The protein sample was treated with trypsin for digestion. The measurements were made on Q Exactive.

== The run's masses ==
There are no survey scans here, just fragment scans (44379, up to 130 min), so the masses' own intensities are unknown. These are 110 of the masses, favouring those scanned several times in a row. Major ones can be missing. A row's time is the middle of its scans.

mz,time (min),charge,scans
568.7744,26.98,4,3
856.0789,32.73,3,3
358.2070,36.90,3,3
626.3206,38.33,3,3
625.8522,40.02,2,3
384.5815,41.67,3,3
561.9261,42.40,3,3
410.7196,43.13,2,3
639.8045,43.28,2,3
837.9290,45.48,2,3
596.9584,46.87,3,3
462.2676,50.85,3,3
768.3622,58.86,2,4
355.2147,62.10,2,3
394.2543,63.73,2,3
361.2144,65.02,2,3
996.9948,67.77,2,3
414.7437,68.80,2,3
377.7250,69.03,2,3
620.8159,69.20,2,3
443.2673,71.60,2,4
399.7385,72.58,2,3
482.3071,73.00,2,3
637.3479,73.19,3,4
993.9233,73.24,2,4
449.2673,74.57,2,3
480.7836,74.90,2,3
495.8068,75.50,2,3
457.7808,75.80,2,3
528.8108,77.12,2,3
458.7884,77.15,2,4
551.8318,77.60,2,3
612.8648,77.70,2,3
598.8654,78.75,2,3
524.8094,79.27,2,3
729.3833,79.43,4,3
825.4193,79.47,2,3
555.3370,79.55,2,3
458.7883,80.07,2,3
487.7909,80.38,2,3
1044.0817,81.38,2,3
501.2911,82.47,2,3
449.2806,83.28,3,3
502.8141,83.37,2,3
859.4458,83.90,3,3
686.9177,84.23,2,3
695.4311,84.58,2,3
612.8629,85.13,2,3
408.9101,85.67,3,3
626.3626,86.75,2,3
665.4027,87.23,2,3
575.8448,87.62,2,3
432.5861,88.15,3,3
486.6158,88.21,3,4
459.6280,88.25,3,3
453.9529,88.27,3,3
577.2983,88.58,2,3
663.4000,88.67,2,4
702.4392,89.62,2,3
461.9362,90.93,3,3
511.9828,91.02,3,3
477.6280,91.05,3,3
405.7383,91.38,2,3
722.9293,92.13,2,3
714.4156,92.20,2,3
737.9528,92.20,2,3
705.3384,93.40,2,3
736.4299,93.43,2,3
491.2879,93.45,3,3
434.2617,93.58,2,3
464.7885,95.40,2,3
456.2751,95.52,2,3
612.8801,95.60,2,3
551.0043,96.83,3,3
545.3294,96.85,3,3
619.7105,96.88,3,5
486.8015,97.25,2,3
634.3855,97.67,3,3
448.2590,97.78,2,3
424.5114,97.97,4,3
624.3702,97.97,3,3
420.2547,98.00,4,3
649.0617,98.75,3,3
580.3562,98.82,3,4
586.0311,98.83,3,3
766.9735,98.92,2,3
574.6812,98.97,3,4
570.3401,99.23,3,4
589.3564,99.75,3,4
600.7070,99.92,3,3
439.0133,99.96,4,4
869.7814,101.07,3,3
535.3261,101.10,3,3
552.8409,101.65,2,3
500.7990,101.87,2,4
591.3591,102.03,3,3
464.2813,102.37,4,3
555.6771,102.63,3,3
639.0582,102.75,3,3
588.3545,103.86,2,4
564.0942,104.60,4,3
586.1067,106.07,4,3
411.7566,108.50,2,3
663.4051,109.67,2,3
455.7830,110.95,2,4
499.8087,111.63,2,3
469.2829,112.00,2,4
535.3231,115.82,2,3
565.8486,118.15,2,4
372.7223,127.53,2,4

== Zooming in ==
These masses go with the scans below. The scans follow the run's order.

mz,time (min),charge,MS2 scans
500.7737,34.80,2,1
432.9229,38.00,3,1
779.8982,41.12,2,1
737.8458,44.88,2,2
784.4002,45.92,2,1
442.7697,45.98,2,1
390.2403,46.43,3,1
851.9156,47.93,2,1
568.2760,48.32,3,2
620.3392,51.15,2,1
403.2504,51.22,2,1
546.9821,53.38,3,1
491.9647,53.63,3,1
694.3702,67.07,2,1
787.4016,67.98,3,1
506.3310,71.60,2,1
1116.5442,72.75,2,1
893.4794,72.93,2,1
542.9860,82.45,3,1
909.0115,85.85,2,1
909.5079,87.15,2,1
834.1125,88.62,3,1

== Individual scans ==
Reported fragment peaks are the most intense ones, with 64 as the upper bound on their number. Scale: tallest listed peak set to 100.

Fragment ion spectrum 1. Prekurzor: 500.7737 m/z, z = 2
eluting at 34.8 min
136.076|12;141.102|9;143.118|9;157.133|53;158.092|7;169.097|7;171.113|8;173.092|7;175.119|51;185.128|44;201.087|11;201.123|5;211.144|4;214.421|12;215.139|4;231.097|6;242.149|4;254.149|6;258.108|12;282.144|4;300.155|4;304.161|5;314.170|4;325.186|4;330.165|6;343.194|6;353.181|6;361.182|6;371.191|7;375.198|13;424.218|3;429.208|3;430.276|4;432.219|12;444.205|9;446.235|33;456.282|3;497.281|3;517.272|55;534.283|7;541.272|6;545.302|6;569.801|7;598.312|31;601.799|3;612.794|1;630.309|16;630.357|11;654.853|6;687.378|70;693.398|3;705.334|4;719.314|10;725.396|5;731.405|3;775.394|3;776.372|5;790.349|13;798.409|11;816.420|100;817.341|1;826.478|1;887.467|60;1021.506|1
Identified fragments: {"816.420": "y8", "687.378": "y7", "517.272": "y5", "157.133": "a2", "175.119": "y1", "185.128": "b2", "446.235": "y4", "375.198": "y3", "258.108": "int AEG", "630.357": "y6", "798.409": "y8-H2O", "201.087": "int AE", "143.118": "int GL-CO", "171.113": "int GL", "371.191": "b4", "158.092": "y1-NH3", "173.092": "int AE-CO", "353.181": "b4-H2O", "343.194": "a4", "304.161": "y2", "242.149": "int GLA", "314.170": "b3", "282.144": "int EGL-H2O", "300.155": "int EGL", "429.208": "y4-NH3"}
Plausible peptides:
- IAEGLAAAER - 0.99

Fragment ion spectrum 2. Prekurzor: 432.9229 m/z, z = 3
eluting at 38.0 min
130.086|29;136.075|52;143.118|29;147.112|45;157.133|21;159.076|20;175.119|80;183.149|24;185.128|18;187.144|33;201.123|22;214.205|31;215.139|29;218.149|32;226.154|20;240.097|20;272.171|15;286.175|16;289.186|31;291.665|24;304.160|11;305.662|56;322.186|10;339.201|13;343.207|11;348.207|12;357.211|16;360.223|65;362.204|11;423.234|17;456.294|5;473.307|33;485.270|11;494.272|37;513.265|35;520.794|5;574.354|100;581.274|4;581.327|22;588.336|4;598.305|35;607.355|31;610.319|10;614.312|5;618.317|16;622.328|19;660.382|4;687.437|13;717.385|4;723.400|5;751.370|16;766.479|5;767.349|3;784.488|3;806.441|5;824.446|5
Identified fragments: {"574.354": "y6", "360.223": "y4", "305.662": "b6 2+", "147.112": "y1", "513.265": "b5", "473.307": "y5", "187.144": "int LT-CO", "218.149": "y2", "289.186": "y3", "130.086": "y1-NH3", "215.139": "int LT", "201.123": "y2-NH3", "157.133": "int IA-CO", "226.154": "b2", "159.076": "int TG", "185.128": "int IA", "286.175": "int TIA", "357.211": "int TIAA", "687.437": "y7", "485.270": "a5", "362.204": "b7 2+", "610.319": "b6", "824.446": "b8", "766.479": "y8-H2O", "806.441": "b8-H2O", "723.400": "b7", "784.488": "y8"}
Plausible peptides:
- PKTGEPLTIAAAK - 0.99

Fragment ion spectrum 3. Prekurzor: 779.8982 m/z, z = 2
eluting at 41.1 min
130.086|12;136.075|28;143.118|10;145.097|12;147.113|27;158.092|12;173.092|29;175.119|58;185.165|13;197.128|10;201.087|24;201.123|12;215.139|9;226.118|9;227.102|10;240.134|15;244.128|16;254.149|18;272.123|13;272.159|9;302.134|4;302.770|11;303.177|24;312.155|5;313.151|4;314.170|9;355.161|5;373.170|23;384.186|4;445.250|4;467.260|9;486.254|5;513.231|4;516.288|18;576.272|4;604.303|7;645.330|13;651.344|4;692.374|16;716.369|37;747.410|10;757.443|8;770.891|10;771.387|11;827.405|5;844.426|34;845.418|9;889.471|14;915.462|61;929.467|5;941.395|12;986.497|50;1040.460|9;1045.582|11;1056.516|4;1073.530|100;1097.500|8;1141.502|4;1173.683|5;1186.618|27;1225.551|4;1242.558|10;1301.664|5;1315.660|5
Identified fragments: {"1073.530": "y11", "915.462": "y9", "175.119": "y1", "986.497": "y10", "716.369": "y7", "844.426": "y8", "173.092": "b2", "1186.618": "y12", "201.087": "int AE", "373.170": "b4", "516.288": "y5", "254.149": "int LSA-H2O", "244.128": "b3", "272.123": "int AAE", "645.330": "y6", "145.097": "a2", "201.123": "int LS", "158.092": "y1-NH3", "771.387": "precursor-NH3 2+", "770.891": "precursor-H2O 2+", "226.118": "b3-H2O", "272.159": "int LSA", "314.170": "int AEL", "1097.500": "b12-NH3", "827.405": "y8-NH3", "486.254": "b5", "1315.660": "y13", "355.161": "b4-H2O", "445.250": "y4"}
Plausible peptides:
- TAAELSAAQAEAQAAR - 0.99

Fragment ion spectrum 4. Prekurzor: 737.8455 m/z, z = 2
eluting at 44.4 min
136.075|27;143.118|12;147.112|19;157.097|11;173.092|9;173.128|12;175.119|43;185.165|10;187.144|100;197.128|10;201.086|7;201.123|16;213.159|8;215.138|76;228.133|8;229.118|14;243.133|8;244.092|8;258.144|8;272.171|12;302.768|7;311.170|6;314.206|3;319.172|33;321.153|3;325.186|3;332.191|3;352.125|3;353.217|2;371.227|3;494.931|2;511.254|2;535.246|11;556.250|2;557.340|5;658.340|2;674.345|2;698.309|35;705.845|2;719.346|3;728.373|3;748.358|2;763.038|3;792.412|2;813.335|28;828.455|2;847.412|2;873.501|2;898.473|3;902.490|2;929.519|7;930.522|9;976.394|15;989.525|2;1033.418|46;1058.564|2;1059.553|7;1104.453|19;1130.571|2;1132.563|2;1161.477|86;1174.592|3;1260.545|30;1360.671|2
Identified fragments: {"187.144": "a2", "1161.477": "y11", "215.138": "b2", "1033.418": "y9", "175.119": "y1", "698.309": "y6", "319.172": "y3", "1260.545": "y12", "813.335": "y7", "136.075": "imm Y", "1104.453": "y10", "976.394": "y8", "157.097": "int VG", "535.246": "y5", "197.128": "b2-H2O", "185.165": "int LV-CO", "213.159": "int LV", "228.133": "int VGA", "314.206": "b3", "371.227": "b4", "353.217": "b4-H2O"}
Plausible peptides:
- TLVGAGYDYTDGSR - 0.99

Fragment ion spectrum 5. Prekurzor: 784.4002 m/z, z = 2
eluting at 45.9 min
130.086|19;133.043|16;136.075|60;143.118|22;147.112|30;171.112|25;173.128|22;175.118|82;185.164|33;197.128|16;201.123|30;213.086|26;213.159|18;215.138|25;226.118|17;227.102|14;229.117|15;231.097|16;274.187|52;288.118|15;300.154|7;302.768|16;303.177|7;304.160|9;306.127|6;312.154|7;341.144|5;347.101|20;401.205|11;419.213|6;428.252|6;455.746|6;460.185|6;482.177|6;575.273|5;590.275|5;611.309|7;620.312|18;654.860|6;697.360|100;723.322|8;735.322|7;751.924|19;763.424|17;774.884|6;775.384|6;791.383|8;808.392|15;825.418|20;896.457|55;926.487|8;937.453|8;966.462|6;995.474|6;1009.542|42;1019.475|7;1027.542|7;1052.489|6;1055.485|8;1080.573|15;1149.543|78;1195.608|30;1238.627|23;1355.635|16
Identified fragments: {"697.360": "y7", "175.118": "y1", "896.457": "y9", "274.187": "y2", "1009.542": "y10", "185.164": "a2", "1195.608": "y12", "347.101": "int C[Carbamidomethyl]DA", "825.418": "y8", "213.159": "b2", "133.043": "imm C(cam)", "1355.635": "y13", "1080.573": "y11", "808.392": "y8-NH3", "300.154": "int DAL", "312.154": "int PDV", "775.384": "precursor-H2O 2+", "460.185": "int C[Carbamidomethyl]DAL"}
Plausible peptides:
- LVC[Carbamidomethyl]DALAQPGGPDVR - 0.99

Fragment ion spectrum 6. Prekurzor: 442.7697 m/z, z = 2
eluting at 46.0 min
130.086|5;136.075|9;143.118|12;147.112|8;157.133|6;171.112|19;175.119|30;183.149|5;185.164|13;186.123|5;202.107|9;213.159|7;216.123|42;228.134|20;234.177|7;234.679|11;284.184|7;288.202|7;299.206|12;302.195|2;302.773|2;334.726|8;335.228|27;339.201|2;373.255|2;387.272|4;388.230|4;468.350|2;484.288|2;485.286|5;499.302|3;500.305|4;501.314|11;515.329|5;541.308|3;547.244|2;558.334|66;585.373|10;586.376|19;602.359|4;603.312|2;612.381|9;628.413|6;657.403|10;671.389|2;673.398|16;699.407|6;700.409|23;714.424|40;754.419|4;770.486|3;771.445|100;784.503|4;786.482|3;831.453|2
Identified fragments: {"771.445": "y8", "558.334": "y5", "714.424": "y7", "175.119": "y1", "228.134": "b3", "171.112": "b2", "185.164": "int VL-CO", "143.118": "a2", "501.314": "y4", "657.403": "y6", "213.159": "int VL", "288.202": "y2", "387.272": "y3", "754.419": "y8-NH3", "541.308": "y5-NH3", "484.288": "y4-NH3"}
Plausible peptides:
- LGGVGNVLR - 0.99

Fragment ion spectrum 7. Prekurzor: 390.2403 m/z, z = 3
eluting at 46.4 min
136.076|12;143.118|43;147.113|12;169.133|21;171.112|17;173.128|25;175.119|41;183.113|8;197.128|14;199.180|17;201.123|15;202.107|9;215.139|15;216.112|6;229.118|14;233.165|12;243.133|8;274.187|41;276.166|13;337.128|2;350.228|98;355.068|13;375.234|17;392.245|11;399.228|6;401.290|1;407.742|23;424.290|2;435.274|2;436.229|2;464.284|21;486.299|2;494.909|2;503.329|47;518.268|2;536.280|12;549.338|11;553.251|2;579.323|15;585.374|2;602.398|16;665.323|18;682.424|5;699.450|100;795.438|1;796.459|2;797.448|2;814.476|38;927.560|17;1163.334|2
Identified fragments: {"699.450": "y6", "350.228": "y6 2+", "503.329": "y4", "143.118": "int GI-CO", "175.119": "y1", "814.476": "y7", "173.128": "int VT-CO", "407.742": "y7 2+", "464.284": "y8 2+", "169.133": "int PV-CO", "927.560": "y8", "375.234": "y3", "171.112": "int GI", "602.398": "y5", "201.123": "int VT", "197.128": "int PV", "229.118": "int ID", "276.166": "y2", "549.338": "y10 2+", "183.113": "int VT-H2O", "399.228": "y7-NH3 2+", "682.424": "y6-NH3", "796.459": "y7-H2O", "585.374": "y5-NH3", "486.299": "y4-NH3", "424.290": "int PVKV", "797.448": "y7-NH3"}
Plausible peptides:
- AGIIDPVKVTR - 0.99

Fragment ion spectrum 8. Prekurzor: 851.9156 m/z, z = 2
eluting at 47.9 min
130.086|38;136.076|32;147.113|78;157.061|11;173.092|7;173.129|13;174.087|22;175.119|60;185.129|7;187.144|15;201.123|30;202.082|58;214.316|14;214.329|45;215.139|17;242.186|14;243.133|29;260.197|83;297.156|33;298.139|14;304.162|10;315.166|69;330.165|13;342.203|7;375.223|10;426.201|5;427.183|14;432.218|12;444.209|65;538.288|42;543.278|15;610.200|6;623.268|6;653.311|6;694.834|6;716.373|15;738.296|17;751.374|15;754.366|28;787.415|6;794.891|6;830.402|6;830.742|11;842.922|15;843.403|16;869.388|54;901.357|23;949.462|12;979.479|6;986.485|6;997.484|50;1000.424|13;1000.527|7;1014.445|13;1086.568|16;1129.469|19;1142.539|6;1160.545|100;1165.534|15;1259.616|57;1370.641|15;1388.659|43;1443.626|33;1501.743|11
Identified fragments: {"1160.545": "y9", "260.197": "y2", "147.113": "y1", "315.166": "b3", "444.209": "b4", "202.082": "b2", "1259.616": "y10", "869.388": "y7", "997.484": "y8", "1388.659": "y11", "538.288": "y4", "130.086": "y1-NH3", "1443.626": "b12", "297.156": "b3-H2O", "136.076": "imm Y", "201.123": "int SL", "243.133": "int LE", "754.366": "y6", "174.087": "a2", "215.139": "int LE-CO", "843.403": "precursor-NH3 2+", "751.374": "y12 2+", "543.278": "b5", "1165.534": "b10", "1370.641": "y11-H2O", "298.139": "b3-NH3", "427.183": "b4-NH3", "242.186": "y2-H2O", "330.165": "int SLE", "173.129": "int SL-CO", "949.462": "b8", "1501.743": "y12", "375.223": "y3", "342.203": "int LEV", "794.891": "y13 2+", "979.479": "y8-H2O", "694.834": "y11 2+", "653.311": "y5", "1142.539": "y9-H2O", "426.201": "b4-H2O"}
Plausible peptides:
- NSLEVYKDTDYDLK - 0.99

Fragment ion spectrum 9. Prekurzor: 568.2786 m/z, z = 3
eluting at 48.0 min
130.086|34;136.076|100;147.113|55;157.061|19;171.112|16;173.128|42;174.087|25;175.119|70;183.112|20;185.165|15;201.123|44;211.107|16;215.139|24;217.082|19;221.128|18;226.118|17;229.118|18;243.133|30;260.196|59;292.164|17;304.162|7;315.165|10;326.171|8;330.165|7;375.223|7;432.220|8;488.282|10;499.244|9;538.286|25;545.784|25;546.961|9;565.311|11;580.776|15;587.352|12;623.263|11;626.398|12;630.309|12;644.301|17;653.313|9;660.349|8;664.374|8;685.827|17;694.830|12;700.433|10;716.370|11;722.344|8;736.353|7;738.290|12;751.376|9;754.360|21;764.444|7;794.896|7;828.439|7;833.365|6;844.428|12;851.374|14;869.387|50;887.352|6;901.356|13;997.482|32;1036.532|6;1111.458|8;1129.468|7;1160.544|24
The same neutral mass as scan 8, in a different charge state and at about the same time. Shared peaks include that scan's y5, y6, y7, y8, y9, y11 2+, y12 2+ and y13 2+.
Identified fragments: {"136.076": "imm Y", "260.196": "y2", "147.113": "y1", "869.387": "y7", "201.123": "int SL", "173.128": "int SL-CO", "130.086": "y1-NH3", "997.482": "y8", "243.133": "int LE", "174.087": "a2", "538.286": "y4", "215.139": "int LE-CO", "1160.544": "y9", "754.360": "y6", "183.112": "int SL-H2O", "217.082": "int DT", "229.118": "int EV", "685.827": "y11-H2O 2+", "292.164": "int YK", "211.107": "int EV-H2O", "580.776": "y9 2+", "851.374": "y7-H2O", "630.309": "y10 2+", "694.830": "y11 2+", "315.165": "b3", "653.313": "y5", "499.244": "y8 2+", "751.376": "y12 2+", "375.223": "y3", "794.896": "y13 2+", "736.353": "y6-H2O", "330.165": "int SLE"}
Plausible peptides:
- NSLEVYKDTDYDLK - 0.99

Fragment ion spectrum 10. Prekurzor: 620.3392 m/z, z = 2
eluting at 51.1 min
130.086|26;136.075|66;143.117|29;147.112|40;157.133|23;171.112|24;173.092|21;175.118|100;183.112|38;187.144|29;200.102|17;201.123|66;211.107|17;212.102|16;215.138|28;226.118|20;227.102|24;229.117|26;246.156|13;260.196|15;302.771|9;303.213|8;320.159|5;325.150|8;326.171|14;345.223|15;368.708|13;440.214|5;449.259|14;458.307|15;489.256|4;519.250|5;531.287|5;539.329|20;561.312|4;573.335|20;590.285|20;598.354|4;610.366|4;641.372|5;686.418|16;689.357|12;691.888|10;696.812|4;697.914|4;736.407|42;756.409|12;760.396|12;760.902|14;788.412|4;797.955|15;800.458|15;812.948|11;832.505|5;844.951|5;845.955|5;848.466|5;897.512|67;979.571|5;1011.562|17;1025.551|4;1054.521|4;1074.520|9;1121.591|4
Identified fragments: {"175.118": "y1", "897.512": "y8", "201.123": "a2", "229.117": "b2", "573.335": "y5", "1011.562": "y9", "211.107": "b2-H2O", "686.418": "y6", "345.223": "y3", "800.458": "y7", "458.307": "y4", "449.259": "y8 2+", "246.156": "y2", "325.150": "b3-H2O", "440.214": "b4"}
Plausible peptides:
- EVNPNIDIVAR - 0.99

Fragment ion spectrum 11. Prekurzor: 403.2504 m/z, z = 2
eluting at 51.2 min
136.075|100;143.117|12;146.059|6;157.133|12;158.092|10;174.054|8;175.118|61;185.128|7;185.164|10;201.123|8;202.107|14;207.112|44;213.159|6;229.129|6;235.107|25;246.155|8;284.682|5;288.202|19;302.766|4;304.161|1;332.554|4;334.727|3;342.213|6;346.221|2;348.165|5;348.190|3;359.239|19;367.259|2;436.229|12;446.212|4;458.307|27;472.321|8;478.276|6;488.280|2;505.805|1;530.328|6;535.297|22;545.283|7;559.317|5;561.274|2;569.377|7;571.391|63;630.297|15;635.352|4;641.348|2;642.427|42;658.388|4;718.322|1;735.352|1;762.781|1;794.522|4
Identified fragments: {"136.075": "imm Y", "571.391": "y5", "175.118": "y1", "207.112": "a2", "642.427": "y6", "458.307": "y4", "235.107": "b2", "359.239": "y3", "157.133": "int AL-CO", "158.092": "y1-NH3", "185.164": "int LV-CO", "246.155": "y2", "185.128": "int AL", "229.129": "y2-NH3", "342.213": "y3-NH3", "213.159": "int LV", "348.190": "b3"}
Plausible peptides:
- YALVLAR - 0.95

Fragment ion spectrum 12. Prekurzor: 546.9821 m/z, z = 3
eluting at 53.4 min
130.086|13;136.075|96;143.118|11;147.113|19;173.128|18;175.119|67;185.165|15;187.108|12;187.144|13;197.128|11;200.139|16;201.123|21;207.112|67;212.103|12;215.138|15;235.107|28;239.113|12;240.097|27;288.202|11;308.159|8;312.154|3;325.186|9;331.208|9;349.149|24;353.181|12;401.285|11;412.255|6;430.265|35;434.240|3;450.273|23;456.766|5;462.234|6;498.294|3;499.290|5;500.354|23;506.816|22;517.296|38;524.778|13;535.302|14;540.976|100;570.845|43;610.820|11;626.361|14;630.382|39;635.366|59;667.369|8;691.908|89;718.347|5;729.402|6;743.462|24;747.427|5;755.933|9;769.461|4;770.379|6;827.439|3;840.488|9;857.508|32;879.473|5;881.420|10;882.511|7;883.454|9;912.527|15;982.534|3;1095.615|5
Identified fragments: {"540.976": "precursor-H2O 3+", "691.908": "y11 2+", "175.119": "y1", "635.366": "y10 2+", "570.845": "y9 2+", "240.097": "b2-NH3", "500.354": "y4", "450.273": "y7 2+", "506.816": "y8 2+", "626.361": "y10-H2O 2+", "239.113": "b2-H2O", "353.181": "b3-NH3", "610.820": "b10-H2O 2+", "401.285": "y3", "288.202": "y2", "755.933": "y12 2+", "667.369": "b11-H2O 2+", "882.511": "y7-NH3", "879.473": "b7-NH3", "747.427": "y12-NH3 2+"}
Plausible peptides:
- QQLEQIRQDVLIR - 0.99

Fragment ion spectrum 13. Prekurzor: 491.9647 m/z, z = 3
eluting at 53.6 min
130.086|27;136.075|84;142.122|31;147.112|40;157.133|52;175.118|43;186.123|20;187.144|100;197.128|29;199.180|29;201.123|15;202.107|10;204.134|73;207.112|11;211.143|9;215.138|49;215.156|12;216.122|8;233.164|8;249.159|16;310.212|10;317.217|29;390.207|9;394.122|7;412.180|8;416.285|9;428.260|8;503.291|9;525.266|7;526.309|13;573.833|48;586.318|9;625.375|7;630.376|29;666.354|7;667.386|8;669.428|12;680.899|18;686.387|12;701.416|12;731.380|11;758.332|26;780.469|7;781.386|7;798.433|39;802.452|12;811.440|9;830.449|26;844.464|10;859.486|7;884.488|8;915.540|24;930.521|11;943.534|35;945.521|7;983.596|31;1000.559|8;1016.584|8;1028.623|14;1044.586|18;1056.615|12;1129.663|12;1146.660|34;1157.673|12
Identified fragments: {"187.144": "a2", "136.075": "imm Y", "204.134": "y2", "215.138": "b2", "573.833": "y11 2+", "147.112": "y1", "1146.660": "y11", "983.596": "y10", "197.128": "b2-H2O", "630.376": "y12 2+", "317.217": "y3", "130.086": "y1-NH3", "186.123": "y2-H2O", "680.899": "y13 2+", "1129.663": "a11", "1157.673": "b11", "669.428": "y7", "310.212": "b3-H2O", "416.285": "y4", "884.488": "b8-H2O"}
Plausible peptides:
- ITIYSARPGVVIGK - 0.99

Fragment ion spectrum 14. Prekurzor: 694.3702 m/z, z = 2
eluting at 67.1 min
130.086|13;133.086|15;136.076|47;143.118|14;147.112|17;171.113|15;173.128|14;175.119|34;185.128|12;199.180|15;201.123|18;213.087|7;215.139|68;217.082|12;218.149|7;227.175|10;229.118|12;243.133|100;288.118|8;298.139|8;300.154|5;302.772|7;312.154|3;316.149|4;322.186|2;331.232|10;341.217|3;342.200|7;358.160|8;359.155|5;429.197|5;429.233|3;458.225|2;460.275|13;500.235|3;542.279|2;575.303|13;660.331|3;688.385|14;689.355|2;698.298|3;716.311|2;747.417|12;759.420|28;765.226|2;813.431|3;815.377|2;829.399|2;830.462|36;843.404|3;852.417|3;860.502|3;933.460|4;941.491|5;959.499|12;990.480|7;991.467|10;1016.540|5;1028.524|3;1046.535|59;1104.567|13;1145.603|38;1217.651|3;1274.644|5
Identified fragments: no ion series assigned
Plausible peptides: not identified

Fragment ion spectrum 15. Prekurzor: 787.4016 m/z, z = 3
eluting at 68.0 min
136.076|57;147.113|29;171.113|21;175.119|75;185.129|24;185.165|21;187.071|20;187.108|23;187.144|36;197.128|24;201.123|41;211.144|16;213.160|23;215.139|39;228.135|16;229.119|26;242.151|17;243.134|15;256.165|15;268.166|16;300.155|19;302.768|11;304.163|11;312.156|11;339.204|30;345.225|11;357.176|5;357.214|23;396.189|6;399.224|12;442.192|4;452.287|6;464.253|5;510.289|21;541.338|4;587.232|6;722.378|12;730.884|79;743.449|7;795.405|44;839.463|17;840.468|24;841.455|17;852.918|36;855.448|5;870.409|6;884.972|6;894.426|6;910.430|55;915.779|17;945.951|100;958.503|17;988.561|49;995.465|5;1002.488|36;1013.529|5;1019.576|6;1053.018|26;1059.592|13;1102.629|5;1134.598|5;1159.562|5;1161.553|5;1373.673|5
Identified fragments: {"945.951": "y18 2+", "730.884": "y14 2+", "175.119": "y1", "910.430": "y17 2+", "795.405": "y15 2+", "215.139": "int LT", "187.144": "int LT-CO", "1002.488": "y19 2+", "852.918": "y16 2+", "339.204": "b4-H2O", "1053.018": "y20 2+", "185.129": "int AL", "197.128": "int LT-H2O", "357.214": "b4", "171.113": "int VA", "510.289": "y9 2+", "187.071": "int AD", "300.155": "int LAD", "242.151": "int VAA", "256.165": "b3", "452.287": "b5-H2O", "1019.576": "y9", "1134.598": "y10", "442.192": "int PGTAD", "541.338": "b6"}
Plausible peptides:
- AALTLADDEPGTADVFNVAASRR - 0.90

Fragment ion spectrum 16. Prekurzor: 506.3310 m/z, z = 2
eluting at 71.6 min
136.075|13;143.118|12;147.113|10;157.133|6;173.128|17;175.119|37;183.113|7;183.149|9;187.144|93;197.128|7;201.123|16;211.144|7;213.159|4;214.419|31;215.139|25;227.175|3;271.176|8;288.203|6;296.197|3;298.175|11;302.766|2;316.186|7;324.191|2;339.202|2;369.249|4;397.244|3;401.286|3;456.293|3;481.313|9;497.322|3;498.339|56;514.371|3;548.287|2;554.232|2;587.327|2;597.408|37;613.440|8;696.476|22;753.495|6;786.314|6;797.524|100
Identified fragments: {"797.524": "y7", "187.144": "a2", "498.339": "y4", "597.408": "y5", "175.119": "y1", "215.139": "b2", "696.476": "y6", "173.128": "int TV-CO", "201.123": "int TV", "298.175": "b3-H2O", "481.313": "y4-NH3", "183.149": "int PI-CO", "271.176": "y2-NH3", "211.144": "int PI", "183.113": "int TV-H2O", "197.128": "b2-H2O", "316.186": "b3", "288.203": "y2", "296.197": "int VVP", "401.286": "y3", "227.175": "int IL", "497.322": "precursor-H2O 2+", "397.244": "b4-H2O"}
Plausible peptides:
- TLTVVPILR - 0.99

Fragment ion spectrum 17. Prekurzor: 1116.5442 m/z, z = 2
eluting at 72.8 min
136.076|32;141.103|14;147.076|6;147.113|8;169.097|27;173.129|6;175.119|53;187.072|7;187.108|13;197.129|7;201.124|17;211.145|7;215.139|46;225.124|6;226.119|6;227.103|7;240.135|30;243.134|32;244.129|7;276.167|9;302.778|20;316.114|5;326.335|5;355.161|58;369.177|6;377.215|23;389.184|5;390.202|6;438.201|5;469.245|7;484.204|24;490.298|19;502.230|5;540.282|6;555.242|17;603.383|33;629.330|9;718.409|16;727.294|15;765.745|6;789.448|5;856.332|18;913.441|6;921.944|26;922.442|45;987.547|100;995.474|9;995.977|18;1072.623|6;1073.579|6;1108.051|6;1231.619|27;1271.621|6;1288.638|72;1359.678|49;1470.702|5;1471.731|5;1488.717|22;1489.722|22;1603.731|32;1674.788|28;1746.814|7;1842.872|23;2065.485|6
Identified fragments: {"987.547": "y9", "1288.638": "y12", "355.161": "int PAAD", "175.119": "y1", "1359.678": "y13", "215.139": "a2", "922.442": "y18 2+ M+1", "603.383": "y5", "243.134": "b2", "240.135": "int PAA", "1674.788": "y16", "169.097": "int PA", "1231.619": "y11", "921.944": "y18 2+", "484.204": "int PAADE", "377.215": "y3", "1842.872": "y18", "1489.722": "y14 M+1", "1488.717": "y14", "490.298": "y4", "995.977": "y19 2+ M+1", "555.242": "int PAADEA", "718.409": "y6", "141.103": "int PA-CO", "629.330": "b6", "276.167": "y2", "995.474": "y19 2+", "469.245": "b4-H2O", "227.103": "int EP", "187.072": "int AD", "225.124": "b2-H2O", "540.282": "b5-H2O", "390.202": "b3", "1271.621": "y12-NH3", "1470.702": "y14-H2O", "789.448": "y7", "316.114": "int ADE"}
Plausible peptides:
- EIFPAADEAGDEPTADLLTTR - 0.99

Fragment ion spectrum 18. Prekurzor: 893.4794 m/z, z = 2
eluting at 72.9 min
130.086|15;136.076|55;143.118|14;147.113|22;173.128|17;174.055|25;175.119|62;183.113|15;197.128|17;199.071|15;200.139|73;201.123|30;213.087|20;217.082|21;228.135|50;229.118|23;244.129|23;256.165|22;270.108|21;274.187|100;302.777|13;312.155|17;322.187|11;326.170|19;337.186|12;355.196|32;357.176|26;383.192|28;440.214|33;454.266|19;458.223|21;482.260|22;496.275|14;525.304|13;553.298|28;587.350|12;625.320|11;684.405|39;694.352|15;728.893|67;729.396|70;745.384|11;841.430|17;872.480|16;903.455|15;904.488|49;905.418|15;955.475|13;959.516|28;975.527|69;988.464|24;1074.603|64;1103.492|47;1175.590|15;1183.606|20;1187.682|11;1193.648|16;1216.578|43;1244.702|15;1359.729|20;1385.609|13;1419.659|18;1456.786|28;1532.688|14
Identified fragments: {"274.187": "y2", "729.396": "y14 2+ M+1", "975.527": "y9", "728.893": "y14 2+", "1074.603": "y10", "175.119": "y1", "136.076": "imm Y", "228.135": "int VAG", "904.488": "y8", "684.405": "y6", "383.192": "int LPN[Deamidated]G", "553.298": "int PN[Deamidated]GIVA", "1456.786": "y14", "482.260": "int PN[Deamidated]GIV", "270.108": "int PN[Deamidated]G", "217.082": "b2", "1359.729": "y13", "326.170": "int LPN[Deamidated]", "312.155": "b3-H2O", "199.071": "b2-H2O", "1244.702": "y12", "587.350": "y5", "1187.682": "y11"}
Plausible peptides:
- DTLPN[Deamidated]GIVAGYPVVDVR - 0.99

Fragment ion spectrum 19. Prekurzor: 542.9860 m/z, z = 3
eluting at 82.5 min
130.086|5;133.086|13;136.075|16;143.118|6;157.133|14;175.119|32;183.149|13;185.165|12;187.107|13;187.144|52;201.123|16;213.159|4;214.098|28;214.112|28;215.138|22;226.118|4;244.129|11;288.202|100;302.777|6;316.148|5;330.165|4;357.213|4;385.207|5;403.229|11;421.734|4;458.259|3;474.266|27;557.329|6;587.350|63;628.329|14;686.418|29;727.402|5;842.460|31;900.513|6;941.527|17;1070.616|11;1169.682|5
Identified fragments: {"288.202": "y2", "587.350": "y5", "187.144": "a2", "175.119": "y1", "842.460": "b8", "686.418": "y6", "474.266": "y4", "215.138": "b2", "941.527": "b9", "185.165": "int VL-CO", "244.129": "int DK", "1070.616": "y10", "403.229": "y3", "557.329": "b5", "900.513": "y8", "385.207": "int VGID", "1169.682": "y11", "213.159": "int VL", "357.213": "int IDK", "421.734": "b8 2+", "330.165": "b3", "458.259": "b4"}
Plausible peptides:
- TIDKVGIDVVLADLR - 0.99

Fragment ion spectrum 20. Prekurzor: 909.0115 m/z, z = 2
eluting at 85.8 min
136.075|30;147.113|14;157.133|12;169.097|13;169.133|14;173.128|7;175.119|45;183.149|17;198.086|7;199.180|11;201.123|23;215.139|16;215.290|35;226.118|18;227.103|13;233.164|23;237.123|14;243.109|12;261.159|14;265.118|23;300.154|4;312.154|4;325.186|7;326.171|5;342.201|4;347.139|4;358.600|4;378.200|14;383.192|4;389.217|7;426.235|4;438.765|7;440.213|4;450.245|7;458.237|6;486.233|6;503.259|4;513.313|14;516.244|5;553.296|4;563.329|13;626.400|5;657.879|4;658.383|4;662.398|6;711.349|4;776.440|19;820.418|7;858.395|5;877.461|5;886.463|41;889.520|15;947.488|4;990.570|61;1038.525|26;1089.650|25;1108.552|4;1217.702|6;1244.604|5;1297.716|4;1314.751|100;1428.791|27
Identified fragments: {"1314.751": "y11", "990.570": "y8", "175.119": "y1", "1428.791": "y12", "233.164": "a2", "201.123": "int VT", "776.440": "y6", "226.118": "int PQ", "215.139": "int TL", "889.520": "y7", "261.159": "b2", "563.329": "y4", "243.109": "int QN", "450.245": "y3", "173.128": "int VT-CO", "325.186": "int PQV", "389.217": "b3", "486.233": "b4-NH3", "1217.702": "y10", "662.398": "y5", "1297.716": "y11-NH3", "426.235": "int PQVT", "658.383": "y11 2+ M+1", "657.879": "y11 2+", "711.349": "b6-NH3", "503.259": "b4"}
Plausible peptides:
- FLQNPQVTLNVLQFR - 0.99

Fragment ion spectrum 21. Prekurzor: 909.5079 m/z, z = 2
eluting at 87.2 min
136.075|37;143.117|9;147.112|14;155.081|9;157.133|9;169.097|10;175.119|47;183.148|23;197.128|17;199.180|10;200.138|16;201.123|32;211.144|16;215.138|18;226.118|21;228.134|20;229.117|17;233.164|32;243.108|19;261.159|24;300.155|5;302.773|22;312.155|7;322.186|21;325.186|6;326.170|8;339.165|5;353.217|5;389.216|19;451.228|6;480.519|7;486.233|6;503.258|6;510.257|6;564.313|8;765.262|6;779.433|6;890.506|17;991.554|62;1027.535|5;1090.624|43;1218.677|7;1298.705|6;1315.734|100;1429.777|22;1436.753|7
Against scan 20, the neutral mass is about 0.99 Da heavier. Recurring here: that scan's b2, b3, b4 and y1. Shifted by that mass: scan 20's y3 to 451.228, y4 to 564.313, y7 to 890.506, y8 to 991.554, y10 to 1218.677.
Identified fragments: {"1315.734": "y11", "991.554": "y8", "175.119": "y1", "1090.624": "y9", "201.123": "int VT", "233.164": "a2", "261.159": "b2", "1429.777": "y12", "226.118": "int PQ", "322.186": "y2", "228.134": "int QV", "389.216": "b3", "243.108": "int QN", "215.138": "int TL", "890.506": "y7", "197.128": "int TL-H2O", "200.138": "int QV-CO", "564.313": "y4", "1218.677": "y10", "451.228": "y3", "325.186": "int PQV", "503.258": "b4", "1298.705": "y11-NH3", "486.233": "b4-NH3"}
Plausible peptides:
- FLQNPQVTLNVLQ[Deamidated]FR - 0.90

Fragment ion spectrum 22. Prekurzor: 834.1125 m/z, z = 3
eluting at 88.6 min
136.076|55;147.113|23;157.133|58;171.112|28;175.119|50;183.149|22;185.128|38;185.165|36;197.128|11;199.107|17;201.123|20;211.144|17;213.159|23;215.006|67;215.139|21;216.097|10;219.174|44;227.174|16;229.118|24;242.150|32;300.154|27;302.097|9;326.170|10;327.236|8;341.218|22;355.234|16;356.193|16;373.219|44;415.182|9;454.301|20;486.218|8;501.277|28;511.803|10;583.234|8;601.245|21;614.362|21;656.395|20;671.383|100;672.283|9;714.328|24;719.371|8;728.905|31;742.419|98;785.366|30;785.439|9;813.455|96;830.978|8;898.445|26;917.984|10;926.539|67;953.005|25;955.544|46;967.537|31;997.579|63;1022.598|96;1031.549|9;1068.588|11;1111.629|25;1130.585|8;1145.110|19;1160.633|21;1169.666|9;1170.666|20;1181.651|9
Identified fragments: {"671.383": "y6", "742.419": "y7", "813.455": "y8", "926.539": "y9", "997.579": "y10", "157.133": "a2", "136.076": "imm Y", "175.119": "y1", "373.219": "y3", "185.128": "b2", "242.150": "int LQ", "785.366": "b8", "501.277": "y4", "171.112": "int GL", "300.154": "b3", "898.445": "b9", "229.118": "int LD", "714.328": "b7", "341.218": "int LIN", "614.362": "y5", "1160.633": "y11", "601.245": "b6", "201.123": "int LD-CO", "199.107": "int PT", "356.193": "y3-NH3", "227.174": "int LI", "216.097": "int NT", "415.182": "b4", "302.097": "int DDA", "583.234": "b6-H2O", "486.218": "b5"}
Plausible peptides:
- ALDDADLALINTNYALAAGLQPTR - 0.90

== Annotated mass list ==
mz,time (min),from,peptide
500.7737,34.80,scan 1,IAEGLAAAER
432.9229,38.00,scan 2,PKTGEPLTIAAAK
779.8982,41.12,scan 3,TAAELSAAQAEAQAAR
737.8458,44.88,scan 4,TLVGAGYDYTDGSR
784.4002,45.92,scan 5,LVC[Carbamidomethyl]DALAQPGGPDVR
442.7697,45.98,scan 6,LGGVGNVLR
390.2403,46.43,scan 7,AGIIDPVKVTR
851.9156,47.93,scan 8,NSLEVYKDTDYDLK
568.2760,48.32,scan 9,NSLEVYKDTDYDLK
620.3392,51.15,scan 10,EVNPNIDIVAR
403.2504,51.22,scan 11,YALVLAR
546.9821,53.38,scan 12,QQLEQIRQDVLIR
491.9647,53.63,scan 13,ITIYSARPGVVIGK
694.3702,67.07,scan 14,no label
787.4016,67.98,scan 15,AALTLADDEPGTADVFNVAASRR
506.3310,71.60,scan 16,TLTVVPILR
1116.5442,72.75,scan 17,EIFPAADEAGDEPTADLLTTR
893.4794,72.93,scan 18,DTLPN[Deamidated]GIVAGYPVVDVR
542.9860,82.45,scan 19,TIDKVGIDVVLADLR
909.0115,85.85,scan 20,FLQNPQVTLNVLQFR
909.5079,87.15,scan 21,FLQNPQVTLNVLQ[Deamidated]FR
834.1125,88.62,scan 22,ALDDADLALINTNYALAAGLQPTR